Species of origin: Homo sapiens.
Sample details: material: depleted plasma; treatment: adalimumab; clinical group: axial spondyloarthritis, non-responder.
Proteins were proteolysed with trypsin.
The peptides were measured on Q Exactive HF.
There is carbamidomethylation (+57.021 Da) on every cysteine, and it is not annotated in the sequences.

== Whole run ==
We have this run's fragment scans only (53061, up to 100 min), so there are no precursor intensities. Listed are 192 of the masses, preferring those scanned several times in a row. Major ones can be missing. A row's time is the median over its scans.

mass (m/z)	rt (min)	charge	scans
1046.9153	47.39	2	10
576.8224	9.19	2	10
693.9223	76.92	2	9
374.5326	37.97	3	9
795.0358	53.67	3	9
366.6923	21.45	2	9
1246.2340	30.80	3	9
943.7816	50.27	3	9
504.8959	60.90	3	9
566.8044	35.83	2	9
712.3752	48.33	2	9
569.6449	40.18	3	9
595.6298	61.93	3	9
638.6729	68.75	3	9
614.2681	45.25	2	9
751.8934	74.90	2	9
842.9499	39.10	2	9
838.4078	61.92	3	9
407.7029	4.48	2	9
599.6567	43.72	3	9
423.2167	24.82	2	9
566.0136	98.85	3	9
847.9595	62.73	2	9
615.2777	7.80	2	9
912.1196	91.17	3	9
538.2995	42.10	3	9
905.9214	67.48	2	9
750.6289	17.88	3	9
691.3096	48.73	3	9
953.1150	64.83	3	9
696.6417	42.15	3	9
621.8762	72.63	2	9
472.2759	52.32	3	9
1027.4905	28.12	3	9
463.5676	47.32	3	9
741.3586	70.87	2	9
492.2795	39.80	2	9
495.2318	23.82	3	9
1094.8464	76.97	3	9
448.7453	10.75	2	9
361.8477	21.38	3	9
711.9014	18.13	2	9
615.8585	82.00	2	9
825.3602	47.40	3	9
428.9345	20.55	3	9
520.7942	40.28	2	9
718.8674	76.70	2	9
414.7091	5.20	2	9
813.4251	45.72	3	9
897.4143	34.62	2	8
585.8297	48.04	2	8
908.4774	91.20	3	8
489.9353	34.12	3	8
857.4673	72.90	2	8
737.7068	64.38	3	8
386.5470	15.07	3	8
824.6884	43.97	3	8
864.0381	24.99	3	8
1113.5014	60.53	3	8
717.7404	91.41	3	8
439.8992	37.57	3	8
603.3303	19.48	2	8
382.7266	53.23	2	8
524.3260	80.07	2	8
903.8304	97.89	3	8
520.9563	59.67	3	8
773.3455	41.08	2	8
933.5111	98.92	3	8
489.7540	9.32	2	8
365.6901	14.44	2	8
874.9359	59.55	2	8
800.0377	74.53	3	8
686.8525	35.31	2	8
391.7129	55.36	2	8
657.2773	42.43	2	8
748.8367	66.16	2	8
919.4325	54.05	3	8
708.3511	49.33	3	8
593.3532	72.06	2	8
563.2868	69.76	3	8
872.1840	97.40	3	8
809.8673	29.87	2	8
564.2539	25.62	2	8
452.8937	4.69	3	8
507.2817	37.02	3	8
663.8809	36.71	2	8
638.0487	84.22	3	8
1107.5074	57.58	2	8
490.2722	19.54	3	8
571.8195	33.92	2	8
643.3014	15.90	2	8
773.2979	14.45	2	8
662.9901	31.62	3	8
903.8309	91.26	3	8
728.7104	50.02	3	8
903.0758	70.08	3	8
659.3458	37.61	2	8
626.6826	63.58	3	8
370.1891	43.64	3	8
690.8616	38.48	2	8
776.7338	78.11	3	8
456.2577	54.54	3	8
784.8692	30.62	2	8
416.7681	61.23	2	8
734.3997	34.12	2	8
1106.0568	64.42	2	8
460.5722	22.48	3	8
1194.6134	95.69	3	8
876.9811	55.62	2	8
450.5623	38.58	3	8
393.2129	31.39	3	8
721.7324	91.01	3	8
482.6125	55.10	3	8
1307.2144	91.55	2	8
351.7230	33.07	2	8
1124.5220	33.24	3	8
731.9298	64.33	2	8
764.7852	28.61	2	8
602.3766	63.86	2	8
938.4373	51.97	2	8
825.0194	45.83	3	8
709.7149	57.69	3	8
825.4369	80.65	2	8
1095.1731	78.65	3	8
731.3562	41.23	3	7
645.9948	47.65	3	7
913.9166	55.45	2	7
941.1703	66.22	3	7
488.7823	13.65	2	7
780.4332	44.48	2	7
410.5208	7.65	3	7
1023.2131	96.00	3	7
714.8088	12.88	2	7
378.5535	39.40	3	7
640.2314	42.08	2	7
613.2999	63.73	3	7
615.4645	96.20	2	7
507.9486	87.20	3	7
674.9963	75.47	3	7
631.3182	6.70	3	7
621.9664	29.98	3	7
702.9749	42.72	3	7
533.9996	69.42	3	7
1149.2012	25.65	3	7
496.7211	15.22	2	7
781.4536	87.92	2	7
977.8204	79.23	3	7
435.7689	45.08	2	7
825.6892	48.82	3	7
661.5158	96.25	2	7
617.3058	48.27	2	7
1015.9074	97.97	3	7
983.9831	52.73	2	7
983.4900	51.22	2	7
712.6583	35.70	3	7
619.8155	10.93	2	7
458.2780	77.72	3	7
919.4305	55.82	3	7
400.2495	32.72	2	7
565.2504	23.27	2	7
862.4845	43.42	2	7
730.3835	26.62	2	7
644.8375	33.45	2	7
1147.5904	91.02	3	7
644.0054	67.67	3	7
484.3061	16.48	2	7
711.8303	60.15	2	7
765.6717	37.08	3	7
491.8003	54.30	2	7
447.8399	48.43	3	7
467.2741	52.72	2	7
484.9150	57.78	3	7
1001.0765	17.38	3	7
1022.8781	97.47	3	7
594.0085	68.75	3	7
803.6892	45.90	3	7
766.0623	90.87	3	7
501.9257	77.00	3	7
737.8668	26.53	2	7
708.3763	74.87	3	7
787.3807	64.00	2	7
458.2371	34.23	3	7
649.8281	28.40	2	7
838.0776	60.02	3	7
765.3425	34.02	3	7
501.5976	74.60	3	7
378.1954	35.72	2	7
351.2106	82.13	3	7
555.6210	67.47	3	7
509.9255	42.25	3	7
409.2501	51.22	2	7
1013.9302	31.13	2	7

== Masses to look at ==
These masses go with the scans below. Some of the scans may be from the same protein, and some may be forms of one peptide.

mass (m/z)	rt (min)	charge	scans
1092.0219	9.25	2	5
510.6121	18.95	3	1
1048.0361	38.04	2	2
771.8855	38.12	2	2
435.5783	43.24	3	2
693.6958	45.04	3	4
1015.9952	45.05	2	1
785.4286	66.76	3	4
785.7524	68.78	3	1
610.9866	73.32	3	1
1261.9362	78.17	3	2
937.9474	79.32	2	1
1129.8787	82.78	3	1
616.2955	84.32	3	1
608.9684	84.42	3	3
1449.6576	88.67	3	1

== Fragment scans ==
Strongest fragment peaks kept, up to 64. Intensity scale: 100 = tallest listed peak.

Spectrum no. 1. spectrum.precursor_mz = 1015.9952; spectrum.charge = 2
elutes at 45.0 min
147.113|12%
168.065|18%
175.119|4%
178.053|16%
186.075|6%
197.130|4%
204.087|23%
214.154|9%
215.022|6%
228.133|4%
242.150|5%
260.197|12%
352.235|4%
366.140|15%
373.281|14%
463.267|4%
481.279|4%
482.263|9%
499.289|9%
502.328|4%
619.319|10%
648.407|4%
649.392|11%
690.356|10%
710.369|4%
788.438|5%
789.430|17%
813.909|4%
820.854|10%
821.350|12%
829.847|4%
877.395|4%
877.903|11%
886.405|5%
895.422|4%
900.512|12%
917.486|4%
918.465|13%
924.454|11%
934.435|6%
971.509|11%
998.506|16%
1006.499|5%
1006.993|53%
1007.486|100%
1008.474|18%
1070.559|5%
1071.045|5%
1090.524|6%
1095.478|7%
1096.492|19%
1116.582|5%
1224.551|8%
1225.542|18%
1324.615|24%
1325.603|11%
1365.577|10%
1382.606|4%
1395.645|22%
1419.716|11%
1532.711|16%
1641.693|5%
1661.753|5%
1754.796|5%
Fragment matches: 147.11 [y1]; 214.15 [a2]; 242.15 [b2]; 260.20 [y2]; 352.24 [b3-H2O]; 373.28 [y3]; 481.28 [b4-H2O]; 482.26 [b4-NH3]; 499.29 [b4]; 502.33 [y4]; 619.32 [b5-NH3]; 649.39 [y5]; 690.36 [b6-NH3]; 788.44 [b7-H2O]; 789.43 [b7-NH3]; 820.85 [b14-H2O^2]; 821.35 [b14-NH3^2]; 877.40 [b15-H2O^2]; 877.90 [b15-NH3^2]; 886.41 [b15^2]; 895.42 [y15^2]; 917.49 [b8-H2O]; 918.47 [b8-NH3]; 924.45 [y7]; 934.44 [b16-NH3^2]; 1006.99 [prec-H2O^2]; 1007.49 [prec-NH3^2]; 1090.52 [b10-NH3]; 1096.49 [y9]; 1225.54 [y10]; 1324.62 [y11]; 1365.58 [b12-NH3]; 1382.61 [b12]; 1395.65 [y12]; 1532.71 [y13]; 1641.69 [b14-NH3]; 1661.75 [y14]; 1754.80 [b15-NH3]
Match: QLKEHAVEGDCDFQ[+0.9840]LLK
Certainty: very high
Protein: Alpha-2-HS-glycoprotein (AHSG, P02765)

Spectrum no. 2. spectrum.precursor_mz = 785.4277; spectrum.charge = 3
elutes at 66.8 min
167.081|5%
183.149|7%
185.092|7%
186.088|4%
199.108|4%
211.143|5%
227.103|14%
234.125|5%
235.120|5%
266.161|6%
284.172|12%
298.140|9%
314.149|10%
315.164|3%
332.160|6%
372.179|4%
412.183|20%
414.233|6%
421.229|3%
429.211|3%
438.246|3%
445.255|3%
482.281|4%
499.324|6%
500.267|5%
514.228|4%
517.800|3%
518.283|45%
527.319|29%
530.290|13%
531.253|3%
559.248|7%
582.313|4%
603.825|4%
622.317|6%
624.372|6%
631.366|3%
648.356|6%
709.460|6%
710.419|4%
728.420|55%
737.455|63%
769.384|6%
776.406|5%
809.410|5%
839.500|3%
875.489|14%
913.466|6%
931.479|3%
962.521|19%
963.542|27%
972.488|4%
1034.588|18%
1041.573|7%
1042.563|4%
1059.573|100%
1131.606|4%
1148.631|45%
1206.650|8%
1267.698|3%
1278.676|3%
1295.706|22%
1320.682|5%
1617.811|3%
Fragment matches: 167.08 [PS-H2O internal]; 183.15 [LP-CO internal]; 185.09 [PS internal]; 186.09 [AN internal]; 199.11 [b4-NH3^2]; 211.14 [LP internal]; 227.10 [PE internal]; 235.12 [PH internal]; 266.16 [y2-H2O]; 284.17 [y2]; 298.14 [b3-NH3]; 314.15 [FPS-H2O internal]; 315.16 [b3]; 332.16 [FPS internal]; 372.18 [PHH internal]; 412.18 [PEAN internal]; 414.23 [b4]; 421.23 [y3]; 429.21 [PSFP internal]; 438.25 [y7^2]; 445.26 [PLPH internal]; 482.28 [b9^2]; 499.32 [a5]; 517.80 [b10^2]; 518.28 [y4]; 527.32 [b5]; 530.29 [y9^2]; 559.25 [PEANF internal]; 582.31 [PLPHH internal]; 603.83 [y10^2]; 622.32 [PLPEAN internal]; 624.37 [b6]; 631.37 [y5]; 648.36 [b12^2]; 709.46 [a7]; 728.42 [y6]; 737.46 [b7]; 809.41 [y14^2]; 875.49 [y7]; 962.52 [y8]; 963.54 [b9]; 1034.59 [b10]; 1041.57 [y9-H2O]; 1059.57 [y9]; 1131.61 [b11-NH3]; 1148.63 [b11]; 1206.65 [y10]; 1267.70 [a12]; 1278.68 [b12-NH3]; 1295.71 [b12]; 1320.68 [y11]; 1617.81 [y14]
Match: KGEVLPLPEANFPSFPLPHHK
Certainty: very high
Protein: Histidine-rich glycoprotein (HRG, P04196)

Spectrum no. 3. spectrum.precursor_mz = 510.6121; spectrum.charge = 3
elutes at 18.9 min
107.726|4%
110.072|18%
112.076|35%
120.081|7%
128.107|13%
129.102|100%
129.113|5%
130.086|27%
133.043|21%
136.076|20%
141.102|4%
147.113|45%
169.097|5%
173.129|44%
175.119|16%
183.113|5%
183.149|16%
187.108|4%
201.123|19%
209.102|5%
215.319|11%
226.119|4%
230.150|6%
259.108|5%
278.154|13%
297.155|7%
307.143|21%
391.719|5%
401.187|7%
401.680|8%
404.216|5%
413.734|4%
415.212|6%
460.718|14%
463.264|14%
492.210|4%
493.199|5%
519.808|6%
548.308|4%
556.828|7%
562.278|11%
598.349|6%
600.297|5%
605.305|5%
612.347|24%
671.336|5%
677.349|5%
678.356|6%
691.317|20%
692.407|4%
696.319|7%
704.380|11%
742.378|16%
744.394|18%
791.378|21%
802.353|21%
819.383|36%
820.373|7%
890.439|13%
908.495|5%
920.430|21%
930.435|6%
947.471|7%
Fragment matches: 129.10 [y1-H2O]; 129.11 [imm(R)]; 130.09 [y1-NH3]; 133.04 [imm(C(cam))]; 147.11 [y1]; 307.14 [y2]; 413.73 [b7^2]; 463.26 [b8^2]; 519.81 [b9^2]; 548.31 [b10^2]; 605.31 [y5]; 612.35 [b11^2]; 704.38 [y6]; 908.50 [b8-NH3]
Match: SRRPSEIVIGQCK
Certainty: very high
Protein: Histidine-rich glycoprotein (HRG, P04196)

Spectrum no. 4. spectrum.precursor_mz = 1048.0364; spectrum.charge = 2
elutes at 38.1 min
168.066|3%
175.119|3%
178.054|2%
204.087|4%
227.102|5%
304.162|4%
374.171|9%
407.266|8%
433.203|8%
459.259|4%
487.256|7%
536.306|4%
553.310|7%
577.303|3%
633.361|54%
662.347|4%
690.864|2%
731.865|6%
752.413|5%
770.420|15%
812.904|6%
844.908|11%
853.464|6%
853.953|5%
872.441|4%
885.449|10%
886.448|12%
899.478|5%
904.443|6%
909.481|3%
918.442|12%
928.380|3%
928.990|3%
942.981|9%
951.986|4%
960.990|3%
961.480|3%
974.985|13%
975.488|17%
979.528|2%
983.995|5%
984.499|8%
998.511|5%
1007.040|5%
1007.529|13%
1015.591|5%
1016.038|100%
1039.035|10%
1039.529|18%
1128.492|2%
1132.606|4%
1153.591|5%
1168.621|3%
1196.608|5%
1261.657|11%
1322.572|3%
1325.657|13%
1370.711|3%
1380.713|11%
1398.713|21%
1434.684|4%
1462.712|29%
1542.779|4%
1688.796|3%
Fragment matches: 227.10 [PE internal]; 374.17 [PEF internal]; 407.27 [y3]; 487.26 [PEFL internal]; 536.31 [y4]; 553.31 [b5]; 633.36 [y5]; 731.87 [b13^2]; 752.41 [y6-H2O]; 770.42 [y6]; 844.91 [b15^2]; 885.45 [y15^2]; 899.48 [y7]; 918.44 [b16^2]; 974.99 [b17^2]; 975.49 [b17^2+i]; 1016.04 [prec-CH4SO^2]; 1039.04 [prec-H2O^2]; 1039.53 [prec-NH3^2]; 1132.61 [b11-CH4SO]; 1168.62 [a11]; 1196.61 [b11]; 1261.66 [b12-CH4SO]; 1325.66 [b12]; 1398.71 [b13-CH4SO]; 1462.71 [b13]; 1542.78 [y13]; 1688.80 [b15]
Match: VPEARPNSM[+15.9949]VVEHPEFLK
Certainty: very high
Protein: Gelsolin (GSN, P06396)

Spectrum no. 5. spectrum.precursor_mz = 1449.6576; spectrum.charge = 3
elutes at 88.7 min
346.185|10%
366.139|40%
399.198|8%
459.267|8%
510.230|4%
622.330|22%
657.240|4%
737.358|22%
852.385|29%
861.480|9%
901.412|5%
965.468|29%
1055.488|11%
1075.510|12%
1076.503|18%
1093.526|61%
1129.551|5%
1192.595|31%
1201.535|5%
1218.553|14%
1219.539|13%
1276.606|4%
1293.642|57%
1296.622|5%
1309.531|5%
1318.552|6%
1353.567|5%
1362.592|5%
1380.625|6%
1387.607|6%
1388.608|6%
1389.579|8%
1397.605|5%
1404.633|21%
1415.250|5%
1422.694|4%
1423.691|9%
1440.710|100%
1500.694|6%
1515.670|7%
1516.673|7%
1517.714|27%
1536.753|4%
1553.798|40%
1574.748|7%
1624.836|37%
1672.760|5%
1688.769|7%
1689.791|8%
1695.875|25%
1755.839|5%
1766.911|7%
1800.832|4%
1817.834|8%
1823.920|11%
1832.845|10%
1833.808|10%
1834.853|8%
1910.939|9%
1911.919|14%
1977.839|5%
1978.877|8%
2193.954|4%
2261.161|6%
Fragment matches: 346.19 [y3]; 399.20 [b4]; 459.27 [y4]; 510.23 [b5-NH3]; 622.33 [y5]; 737.36 [y6]; 852.39 [y7]; 901.41 [b8-NH3]; 965.47 [y8]; 1055.49 [b9]; 1075.51 [y9-H2O]; 1076.50 [y9-NH3]; 1093.53 [y9]; 1192.60 [y10]; 1201.54 [b10-NH3]; 1218.55 [b10]; 1276.61 [y11-NH3]; 1293.64 [y11]; 1353.57 [b24-NH3^2]; 1387.61 [b11-NH3]; 1388.61 [b11-NH3+i]; 1397.61 [b25^2]; 1404.63 [b11]; 1422.69 [y12-H2O]; 1423.69 [y12-NH3]; 1440.71 [y12]; 1500.69 [b12-NH3]; 1517.71 [b12]; 1536.75 [y13-NH3]; 1553.80 [y13]; 1574.75 [b13]; 1624.84 [y14]; 1688.77 [b14]; 1695.88 [y15]; 1766.91 [y16]; 1817.83 [b15]; 1823.92 [y17]; 1910.94 [y18]; 1977.84 [b16]
Match: NGNLQYDLHYWLGNECSQDESGAAAIFTVQLDDYLNGR
Certainty: very high
Protein: Gelsolin (GSN, P06396)

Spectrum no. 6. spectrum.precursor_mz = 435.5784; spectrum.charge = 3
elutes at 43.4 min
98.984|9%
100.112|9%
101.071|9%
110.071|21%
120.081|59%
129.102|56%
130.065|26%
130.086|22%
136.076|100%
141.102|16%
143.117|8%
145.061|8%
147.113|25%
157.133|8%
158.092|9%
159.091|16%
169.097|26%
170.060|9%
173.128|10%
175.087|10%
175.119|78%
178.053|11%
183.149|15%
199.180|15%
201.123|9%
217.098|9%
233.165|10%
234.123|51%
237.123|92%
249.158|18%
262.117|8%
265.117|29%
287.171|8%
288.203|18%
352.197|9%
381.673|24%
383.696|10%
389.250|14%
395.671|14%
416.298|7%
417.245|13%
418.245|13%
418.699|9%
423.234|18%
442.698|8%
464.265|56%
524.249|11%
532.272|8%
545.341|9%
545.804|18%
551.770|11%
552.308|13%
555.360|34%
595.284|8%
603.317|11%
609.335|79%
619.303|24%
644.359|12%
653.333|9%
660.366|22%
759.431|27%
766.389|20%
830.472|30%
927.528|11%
Fragment matches: 136.08 [imm(Y)]; 158.09 [y1-NH3]; 175.12 [y1]; 237.12 [a2]; 265.12 [b2]; 288.20 [y2]; 416.30 [y3]; 464.27 [y8^2]; 545.34 [y4]; 660.37 [y5]; 759.43 [y6]; 830.47 [y7]; 927.53 [y8]
Match: TYLPAVDEKLR
Certainty: very high
Protein: Apolipoprotein C-II (APOC2, P02655)
Probable co-eluting peptide: THLAPYSDELR/3 at m/z 434.55, with 352.20 [b3]; 417.25 [y3]; 423.23 [b4]; 532.27 [y4]; 619.30 [y5]

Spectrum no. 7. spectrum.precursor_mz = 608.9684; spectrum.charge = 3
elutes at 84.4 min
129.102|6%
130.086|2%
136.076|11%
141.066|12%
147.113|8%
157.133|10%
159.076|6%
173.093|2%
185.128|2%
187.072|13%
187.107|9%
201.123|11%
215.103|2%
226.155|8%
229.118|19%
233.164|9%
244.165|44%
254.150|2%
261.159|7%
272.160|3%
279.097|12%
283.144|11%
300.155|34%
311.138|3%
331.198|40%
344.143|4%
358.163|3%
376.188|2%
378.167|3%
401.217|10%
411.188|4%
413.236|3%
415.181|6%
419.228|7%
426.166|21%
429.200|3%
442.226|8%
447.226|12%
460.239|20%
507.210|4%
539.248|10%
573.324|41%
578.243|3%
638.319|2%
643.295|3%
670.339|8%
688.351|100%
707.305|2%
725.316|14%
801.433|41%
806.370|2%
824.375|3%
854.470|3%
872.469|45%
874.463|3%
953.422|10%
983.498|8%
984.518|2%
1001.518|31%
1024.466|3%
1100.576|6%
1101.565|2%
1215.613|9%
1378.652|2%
Fragment matches: 129.10 [y1-H2O]; 130.09 [y1-NH3]; 136.08 [imm(Y)]; 147.11 [y1]; 157.13 [AL-CO internal]; 159.08 [a2]; 185.13 [AL internal]; 187.07 [b2]; 187.11 [DV-CO internal]; 201.12 [DL-CO internal]; 215.10 [DV internal]; 226.16 [y2-H2O]; 229.12 [DL internal]; 233.16 [LF-CO internal]; 244.17 [y2]; 261.16 [LF internal]; 272.16 [a3]; 279.10 [YD internal]; 283.14 [FY-CO internal]; 300.16 [b3]; 311.14 [FY internal]; 331.20 [y3]; 344.14 [DVE internal]; 358.16 [DLE internal]; 376.19 [DLF internal]; 378.17 [YDV internal]; 401.22 [y7^2]; 413.24 [VEAL internal]; 415.18 [DVEA internal]; 419.23 [a4]; 426.17 [FYD internal]; 429.20 [EALD internal]; 442.23 [y4-H2O]; 447.23 [b4]; 460.24 [y4]; 507.21 [YDVE internal]; 539.25 [DLFY internal]; 573.32 [y5]; 670.34 [y6-H2O]; 688.35 [y6]; 707.31 [b6-H2O]; 725.32 [b6]; 801.43 [y7]; 806.37 [b7-H2O]; 824.38 [b7]; 854.47 [y8-H2O]; 872.47 [y8]; 953.42 [b8]; 983.50 [y9-H2O]; 1001.52 [y9]; 1024.47 [b9]; 1100.58 [y10]; 1215.61 [y11]; 1378.65 [y12]
Match: ADLFYDVEALDLESPK
Certainty: very high
Protein: Histidine-rich glycoprotein (HRG, P04196)

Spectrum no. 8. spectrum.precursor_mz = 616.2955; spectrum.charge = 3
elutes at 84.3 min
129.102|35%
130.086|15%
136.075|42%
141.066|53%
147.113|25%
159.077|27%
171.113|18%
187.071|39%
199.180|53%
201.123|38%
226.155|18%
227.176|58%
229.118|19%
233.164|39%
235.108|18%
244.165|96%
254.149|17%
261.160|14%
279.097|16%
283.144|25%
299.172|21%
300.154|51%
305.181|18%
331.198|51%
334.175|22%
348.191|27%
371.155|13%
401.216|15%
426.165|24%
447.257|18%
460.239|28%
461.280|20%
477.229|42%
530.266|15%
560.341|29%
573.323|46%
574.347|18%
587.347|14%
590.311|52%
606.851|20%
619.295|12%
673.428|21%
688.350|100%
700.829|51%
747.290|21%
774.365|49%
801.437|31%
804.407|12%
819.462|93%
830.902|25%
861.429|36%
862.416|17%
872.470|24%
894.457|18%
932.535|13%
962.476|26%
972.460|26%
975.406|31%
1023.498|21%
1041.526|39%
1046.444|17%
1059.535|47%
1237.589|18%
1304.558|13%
Against scan 7, the neutral mass is about 21.98 Da heavier. The peaks in common include that scan's y2, y3, y4, y5, y6, y7, y7^2 and y8. Moved by the same mass: that scan's b8 to 975.41, b9 to 1046.44, y9 to 1023.50, y11 to 1237.59.
Fragment matches: 129.10 [y1-H2O]; 130.09 [y1-NH3]; 136.08 [imm(Y)]; 147.11 [y1]; 159.08 [a2]; 187.07 [b2]; 201.12 [DL-CO internal]; 226.16 [y2-H2O]; 229.12 [DL internal]; 233.16 [LF-CO internal]; 244.17 [y2]; 261.16 [LF internal]; 279.10 [YD internal]; 300.15 [b3]; 331.20 [y3]; 401.22 [y7^2]; 426.17 [FYD internal]; 460.24 [y4]; 573.32 [y5]; 619.30 [y11^2]; 688.35 [y6]; 700.83 [y12^2]; 774.37 [y13^2]; 801.44 [y7]; 830.90 [y14^2]; 872.47 [y8]; 975.41 [b8]; 1023.50 [y9]; 1046.44 [b9]; 1237.59 [y11]
Match: ADLFYDVEALDLESPK with a sodium ion in place of a proton (+21.982 Da) (unlocalised)
Certainty: high
Protein: Histidine-rich glycoprotein (HRG, P04196)

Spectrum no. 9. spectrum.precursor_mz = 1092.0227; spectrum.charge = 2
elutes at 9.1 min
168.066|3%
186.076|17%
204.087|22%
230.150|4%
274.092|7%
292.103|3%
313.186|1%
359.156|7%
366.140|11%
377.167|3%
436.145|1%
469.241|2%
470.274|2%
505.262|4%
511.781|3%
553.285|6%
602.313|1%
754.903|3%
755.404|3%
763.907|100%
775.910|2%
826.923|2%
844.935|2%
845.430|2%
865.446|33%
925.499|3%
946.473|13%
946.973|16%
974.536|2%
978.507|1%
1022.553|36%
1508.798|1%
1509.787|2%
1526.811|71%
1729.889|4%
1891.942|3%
Fragment matches: none
Match: not identified

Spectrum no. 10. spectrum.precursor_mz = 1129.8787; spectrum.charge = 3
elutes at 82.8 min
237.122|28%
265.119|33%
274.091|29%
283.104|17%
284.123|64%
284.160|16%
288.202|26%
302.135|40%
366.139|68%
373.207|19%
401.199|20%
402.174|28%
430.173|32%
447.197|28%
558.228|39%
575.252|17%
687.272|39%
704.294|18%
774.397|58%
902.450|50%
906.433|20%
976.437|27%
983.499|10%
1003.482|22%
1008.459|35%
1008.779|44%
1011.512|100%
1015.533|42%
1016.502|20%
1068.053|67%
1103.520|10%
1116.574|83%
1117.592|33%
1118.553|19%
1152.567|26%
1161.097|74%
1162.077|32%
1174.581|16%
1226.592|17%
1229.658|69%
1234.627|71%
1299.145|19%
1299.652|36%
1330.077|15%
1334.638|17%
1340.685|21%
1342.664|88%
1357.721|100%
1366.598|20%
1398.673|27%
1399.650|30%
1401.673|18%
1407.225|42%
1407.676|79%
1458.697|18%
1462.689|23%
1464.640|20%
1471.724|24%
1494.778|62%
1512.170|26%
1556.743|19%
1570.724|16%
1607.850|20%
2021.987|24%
Fragment matches: 288.20 [y2]; 430.17 [b5-NH3]; 447.20 [b5]; 558.23 [b6-NH3]; 575.25 [b6]; 687.27 [b7-NH3]; 704.29 [b7]; 774.40 [y6]; 902.45 [y7]; 1011.51 [y17^2]; 1015.53 [y8]; 1068.05 [y18^2]; 1116.57 [y9]; 1152.57 [y19-NH3^2]; 1161.10 [y19^2]; 1229.66 [y10]; 1234.63 [y20^2]; 1299.15 [y21^2]; 1299.65 [y21^2+i]; 1340.69 [y11-NH3]; 1342.66 [y22^2]; 1357.72 [y11]; 1366.60 [b12]; 1398.67 [y23-NH3^2]; 1462.69 [y24-NH3^2]; 1494.78 [y12]; 1556.74 [y26^2]; 1607.85 [y13]; 2021.99 [y17]
Match: AGFGNQESEFWLGNENLHQLTLQGNWELR
Certainty: very high
Protein: Ficolin-3 (FCN3, O75636)

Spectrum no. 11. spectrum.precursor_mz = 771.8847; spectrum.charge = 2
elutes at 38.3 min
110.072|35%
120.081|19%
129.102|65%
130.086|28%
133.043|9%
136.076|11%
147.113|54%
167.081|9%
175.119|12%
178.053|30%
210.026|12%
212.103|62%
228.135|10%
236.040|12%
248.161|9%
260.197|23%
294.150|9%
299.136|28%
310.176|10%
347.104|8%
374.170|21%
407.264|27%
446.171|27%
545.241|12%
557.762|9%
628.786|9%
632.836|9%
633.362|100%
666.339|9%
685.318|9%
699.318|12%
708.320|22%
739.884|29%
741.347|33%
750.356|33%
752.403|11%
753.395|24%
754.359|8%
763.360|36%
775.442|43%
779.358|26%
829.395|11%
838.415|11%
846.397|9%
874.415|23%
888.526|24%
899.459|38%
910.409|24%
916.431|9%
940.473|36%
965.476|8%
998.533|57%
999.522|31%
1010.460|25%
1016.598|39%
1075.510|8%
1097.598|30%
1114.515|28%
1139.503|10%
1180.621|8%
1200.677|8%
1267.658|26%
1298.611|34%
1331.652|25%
Relative to scan 4, the neutral mass is about 552.30 Da lighter. Shared peaks include scan 4's y3, y5 and y7. Shifted by that mass: that scan's b13 to 910.41 (b8 here).
Fragment matches: 110.07 [imm(H)]; 120.08 [imm(F)]; 129.10 [y1-H2O]; 130.09 [y1-NH3]; 147.11 [y1]; 212.10 [b2]; 260.20 [y2]; 299.14 [b3]; 374.17 [PEF internal]; 407.26 [y3]; 446.17 [b4]; 545.24 [b5]; 633.36 [y5]; 666.34 [y11^2]; 739.88 [prec-CH4SO^2]; 752.40 [y6-H2O]; 753.40 [y6-NH3]; 763.36 [prec-NH3^2]; 899.46 [y7]; 910.41 [b8]; 998.53 [y8]; 1097.60 [y9]; 1331.65 [y11]
Match: PNSM[+15.9949]VVEHPEFLK
Certainty: very high
Protein: Gelsolin (GSN, P06396)

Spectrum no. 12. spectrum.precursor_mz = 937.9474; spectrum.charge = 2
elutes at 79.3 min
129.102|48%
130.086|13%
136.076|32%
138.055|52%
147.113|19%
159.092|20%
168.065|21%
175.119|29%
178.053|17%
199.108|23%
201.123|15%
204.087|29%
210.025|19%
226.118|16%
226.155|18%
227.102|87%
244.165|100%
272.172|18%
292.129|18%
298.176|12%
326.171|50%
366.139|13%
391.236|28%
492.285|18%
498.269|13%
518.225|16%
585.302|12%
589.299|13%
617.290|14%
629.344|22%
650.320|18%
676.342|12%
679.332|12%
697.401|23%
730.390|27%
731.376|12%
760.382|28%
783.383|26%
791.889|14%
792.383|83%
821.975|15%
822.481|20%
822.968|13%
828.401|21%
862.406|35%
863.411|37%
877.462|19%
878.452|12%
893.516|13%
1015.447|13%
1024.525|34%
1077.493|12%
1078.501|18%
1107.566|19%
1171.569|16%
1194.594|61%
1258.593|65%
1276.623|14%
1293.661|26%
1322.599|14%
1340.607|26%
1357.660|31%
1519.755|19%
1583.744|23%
Fragment matches: 129.10 [y1-H2O]; 130.09 [y1-NH3]; 147.11 [y1]; 226.16 [y2-H2O]; 244.17 [y2]; 292.13 [b3]; 326.17 [PQ[+0.9840]V internal]; 391.24 [y3]; 492.29 [y4]; 518.23 [b5]; 589.30 [a6]; 617.29 [b6]; 629.34 [y5]; 679.33 [y11^2]; 730.39 [y6]; 760.38 [y13-CH4SO^2]; 783.38 [y13-H2O^2]; 792.38 [y13^2]; 877.46 [y7]; 1024.53 [y8]; 1107.57 [y9-CH4SO]; 1171.57 [y9]; 1194.59 [y10-CH4SO]; 1258.59 [y10]; 1293.66 [y11-CH4SO]; 1357.66 [y11]; 1519.76 [y13-CH4SO]; 1583.74 [y13]
Match: SGFPQ[+0.9840]VSM[+15.9949]FFTHTFPK
Certainty: high
Protein: Histidine-rich glycoprotein (HRG, P04196)

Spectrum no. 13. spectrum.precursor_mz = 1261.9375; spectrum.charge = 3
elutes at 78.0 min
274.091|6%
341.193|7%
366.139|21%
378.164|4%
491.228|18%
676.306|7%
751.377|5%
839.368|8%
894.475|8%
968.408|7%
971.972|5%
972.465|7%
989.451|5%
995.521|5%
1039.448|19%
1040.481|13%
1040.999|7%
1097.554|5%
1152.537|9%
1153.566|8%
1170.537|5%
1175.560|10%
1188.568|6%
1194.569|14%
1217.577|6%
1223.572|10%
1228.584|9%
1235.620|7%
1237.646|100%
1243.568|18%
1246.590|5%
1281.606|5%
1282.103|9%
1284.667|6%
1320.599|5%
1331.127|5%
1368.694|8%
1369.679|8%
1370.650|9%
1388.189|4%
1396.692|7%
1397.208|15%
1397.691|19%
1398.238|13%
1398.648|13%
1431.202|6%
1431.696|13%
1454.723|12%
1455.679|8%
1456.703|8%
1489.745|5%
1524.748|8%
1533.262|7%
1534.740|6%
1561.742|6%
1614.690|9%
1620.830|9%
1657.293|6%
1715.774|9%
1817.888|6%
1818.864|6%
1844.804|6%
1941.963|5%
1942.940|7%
Fragment matches: 341.19 [y3]; 972.47 [y8-NH3]; 989.45 [b11-H2O]; 1188.57 [y21^2]; 1281.61 [y23^2]; 1282.10 [y23^2+i]; 1320.60 [y11]; 1331.13 [y24^2]; 1431.20 [y26^2]; 1431.70 [y26^2+i]; 1561.74 [y13]; 1817.89 [y16]
Match: VSNGAGTM[+15.9949]SVSLVADENPFAQGALKSEDCFILDHGK at M+3
Certainty: low
Protein: Gelsolin (GSN, P06396), if the peptide is right

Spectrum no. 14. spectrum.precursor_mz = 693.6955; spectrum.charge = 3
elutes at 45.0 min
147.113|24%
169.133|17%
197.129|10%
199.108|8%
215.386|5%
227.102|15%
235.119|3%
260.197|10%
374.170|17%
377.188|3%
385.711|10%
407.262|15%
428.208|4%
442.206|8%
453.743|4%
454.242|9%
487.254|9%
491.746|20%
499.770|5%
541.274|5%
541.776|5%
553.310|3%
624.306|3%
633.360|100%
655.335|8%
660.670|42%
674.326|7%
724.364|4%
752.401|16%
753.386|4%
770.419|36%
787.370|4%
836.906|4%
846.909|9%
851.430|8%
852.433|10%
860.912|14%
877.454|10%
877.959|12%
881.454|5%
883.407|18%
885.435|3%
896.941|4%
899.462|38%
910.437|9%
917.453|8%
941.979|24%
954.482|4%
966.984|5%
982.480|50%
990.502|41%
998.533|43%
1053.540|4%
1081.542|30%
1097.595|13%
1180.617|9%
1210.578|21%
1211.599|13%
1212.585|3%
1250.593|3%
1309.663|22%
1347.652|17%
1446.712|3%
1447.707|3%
Compared with scan 4, the neutral mass is about 15.99 Da lighter. The peaks in common include scan 4's b5, y3, y5, y6 and y7. Shifted by that mass, divided by the ion's charge: that scan's b11 to 1180.62, b12 to 1309.66, b13 to 1446.71, b15^2 to 836.91, b16^2 to 910.44.
Fragment matches: 147.11 [y1]; 169.13 [a2]; 197.13 [b2]; 199.11 [PE-CO internal]; 227.10 [PE internal]; 235.12 [HP internal]; 260.20 [y2]; 374.17 [PEF internal]; 385.71 [y6^2]; 407.26 [y3]; 454.24 [PEAR internal]; 487.25 [PEFL internal]; 491.75 [b9^2]; 499.77 [y8^2]; 541.27 [b10^2]; 541.78 [b10^2+i]; 553.31 [b5]; 633.36 [y5]; 655.34 [b12^2]; 660.67 [y17^3]; 752.40 [y6-H2O]; 753.39 [y6-NH3]; 770.42 [y6]; 836.91 [b15^2]; 851.43 [b8]; 877.45 [y15^2]; 877.96 [y15^2+i]; 881.45 [y7-H2O]; 899.46 [y7]; 910.44 [b16^2]; 941.98 [y16^2]; 954.48 [a9]; 966.98 [b17^2]; 982.48 [b9]; 990.50 [y17^2]; 998.53 [y8]; 1081.54 [b10]; 1097.60 [y9]; 1180.62 [b11]; 1211.60 [y10-NH3]; 1309.66 [b12]; 1446.71 [b13]; 1447.71 [b13+i]
Match: VPEARPNSMVVEHPEFLK
Certainty: very high
Protein: Gelsolin (GSN, P06396)

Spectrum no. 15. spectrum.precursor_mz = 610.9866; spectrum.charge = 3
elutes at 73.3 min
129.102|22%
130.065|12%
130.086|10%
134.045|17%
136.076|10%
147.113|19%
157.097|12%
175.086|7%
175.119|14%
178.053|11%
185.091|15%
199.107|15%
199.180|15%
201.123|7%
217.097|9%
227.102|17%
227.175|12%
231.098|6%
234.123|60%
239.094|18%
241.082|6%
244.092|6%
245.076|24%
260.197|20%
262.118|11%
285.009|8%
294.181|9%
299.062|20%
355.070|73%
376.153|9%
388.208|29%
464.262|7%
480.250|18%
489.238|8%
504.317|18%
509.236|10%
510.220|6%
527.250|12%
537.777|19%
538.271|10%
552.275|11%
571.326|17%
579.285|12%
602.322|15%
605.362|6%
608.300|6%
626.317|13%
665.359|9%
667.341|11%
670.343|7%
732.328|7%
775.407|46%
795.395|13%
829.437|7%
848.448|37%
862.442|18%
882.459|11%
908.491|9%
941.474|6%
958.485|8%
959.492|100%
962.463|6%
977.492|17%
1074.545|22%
Fragment matches: 129.10 [y1-H2O]; 130.09 [y1-NH3]; 147.11 [y1]; 231.10 [b2]; 244.09 [EGG internal]; 294.18 [y2]; 504.32 [y4]; 527.25 [b5-H2O]; 537.78 [y10^2]; 605.36 [y5]; 626.32 [b6-H2O]; 848.45 [y8]; 977.49 [y9]; 1074.55 [y10]
Match: Q[+0.9840]TQVSVLPEGGETPLFK
Certainty: high
Protein: Gelsolin (GSN, P06396)

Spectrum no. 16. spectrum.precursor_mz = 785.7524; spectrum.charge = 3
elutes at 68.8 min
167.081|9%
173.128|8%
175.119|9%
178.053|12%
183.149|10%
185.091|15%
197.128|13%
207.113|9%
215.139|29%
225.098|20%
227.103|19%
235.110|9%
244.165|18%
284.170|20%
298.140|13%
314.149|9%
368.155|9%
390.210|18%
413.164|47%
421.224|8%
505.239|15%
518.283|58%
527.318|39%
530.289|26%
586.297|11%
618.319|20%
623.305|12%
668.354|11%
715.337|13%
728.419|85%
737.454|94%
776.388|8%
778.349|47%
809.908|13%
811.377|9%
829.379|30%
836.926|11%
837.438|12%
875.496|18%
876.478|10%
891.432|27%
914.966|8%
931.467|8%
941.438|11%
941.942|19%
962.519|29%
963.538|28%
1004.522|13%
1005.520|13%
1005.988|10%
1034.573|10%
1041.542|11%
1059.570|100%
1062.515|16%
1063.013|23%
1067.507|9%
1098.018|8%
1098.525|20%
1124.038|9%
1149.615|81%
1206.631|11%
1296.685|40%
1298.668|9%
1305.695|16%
Against scan 2, the neutral mass is about 0.97 Da heavier. The peaks in common include scan 2's y3, y4, y6, y7, y8, y9, y9^2 and y10. Shifted by that mass, divided by the ion's charge: that scan's b11 to 1149.62, b12 to 1296.69, y14^2 to 809.91.
Fragment matches: 167.08 [PS-H2O internal]; 185.09 [PS internal]; 227.10 [PE internal]; 284.17 [y2]; 298.14 [b3-NH3]; 413.16 [PEAN[+0.9840] internal]; 421.22 [y3]; 518.28 [y4]; 527.32 [b5]; 530.29 [y9^2]; 623.31 [PLPEAN[+0.9840] internal]; 728.42 [y6]; 737.45 [b7]; 809.91 [y14^2]; 875.50 [y7]; 914.97 [y16^2]; 962.52 [y8]; 963.54 [b9]; 1034.57 [b10]; 1041.54 [y9-H2O]; 1059.57 [y9]; 1149.62 [b11]; 1206.63 [y10]; 1296.69 [b12]
Match: KGEVLPLPEAN[+0.9840]FPSFPLPHHK
Certainty: very high
Protein: Histidine-rich glycoprotein (HRG, P04196)

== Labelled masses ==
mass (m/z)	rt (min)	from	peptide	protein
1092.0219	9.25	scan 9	unknown	-
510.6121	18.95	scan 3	SRRPSEIVIGQCK	HRG
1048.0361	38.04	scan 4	VPEARPNSM[+15.9949]VVEHPEFLK	GSN
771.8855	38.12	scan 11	PNSM[+15.9949]VVEHPEFLK	GSN
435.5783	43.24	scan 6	TYLPAVDEKLR	APOC2
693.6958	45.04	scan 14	VPEARPNSMVVEHPEFLK	GSN
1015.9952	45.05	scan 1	QLKEHAVEGDCDFQ[+0.9840]LLK	AHSG
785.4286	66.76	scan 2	KGEVLPLPEANFPSFPLPHHK	HRG
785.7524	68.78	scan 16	KGEVLPLPEAN[+0.9840]FPSFPLPHHK	HRG
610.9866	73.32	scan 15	Q[+0.9840]TQVSVLPEGGETPLFK	GSN
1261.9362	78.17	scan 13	VSNGAGTM[+15.9949]SVSLVADENPFAQGALKSEDCFILDHGK at M+3 (uncertain)	GSN, if the peptide is right
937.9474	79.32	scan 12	SGFPQ[+0.9840]VSM[+15.9949]FFTHTFPK	HRG
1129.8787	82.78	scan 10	AGFGNQESEFWLGNENLHQLTLQGNWELR	FCN3
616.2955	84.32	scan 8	ADLFYDVEALDLESPK plus a sodium ion in place of a proton (+21.982 Da), site not determined	HRG
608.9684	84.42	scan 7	ADLFYDVEALDLESPK	HRG
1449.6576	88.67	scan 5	NGNLQYDLHYWLGNECSQDESGAAAIFTVQLDDYLNGR	GSN

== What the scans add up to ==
- Scans 2, 3, 7, 8, 12 and 16: 4 peptides of Histidine-rich glycoprotein (HRG, P04196). These scans cover residues 94-106, 220-235, 466-486 and 510-525 of its 525 residues.
- Scans 4, 5, 11, 14 and 15: 4 peptides of Gelsolin (GSN, P06396). These scans cover residues 44-61, 105-142 and 374-390 of its 782 residues. Scan 13 may belong here too.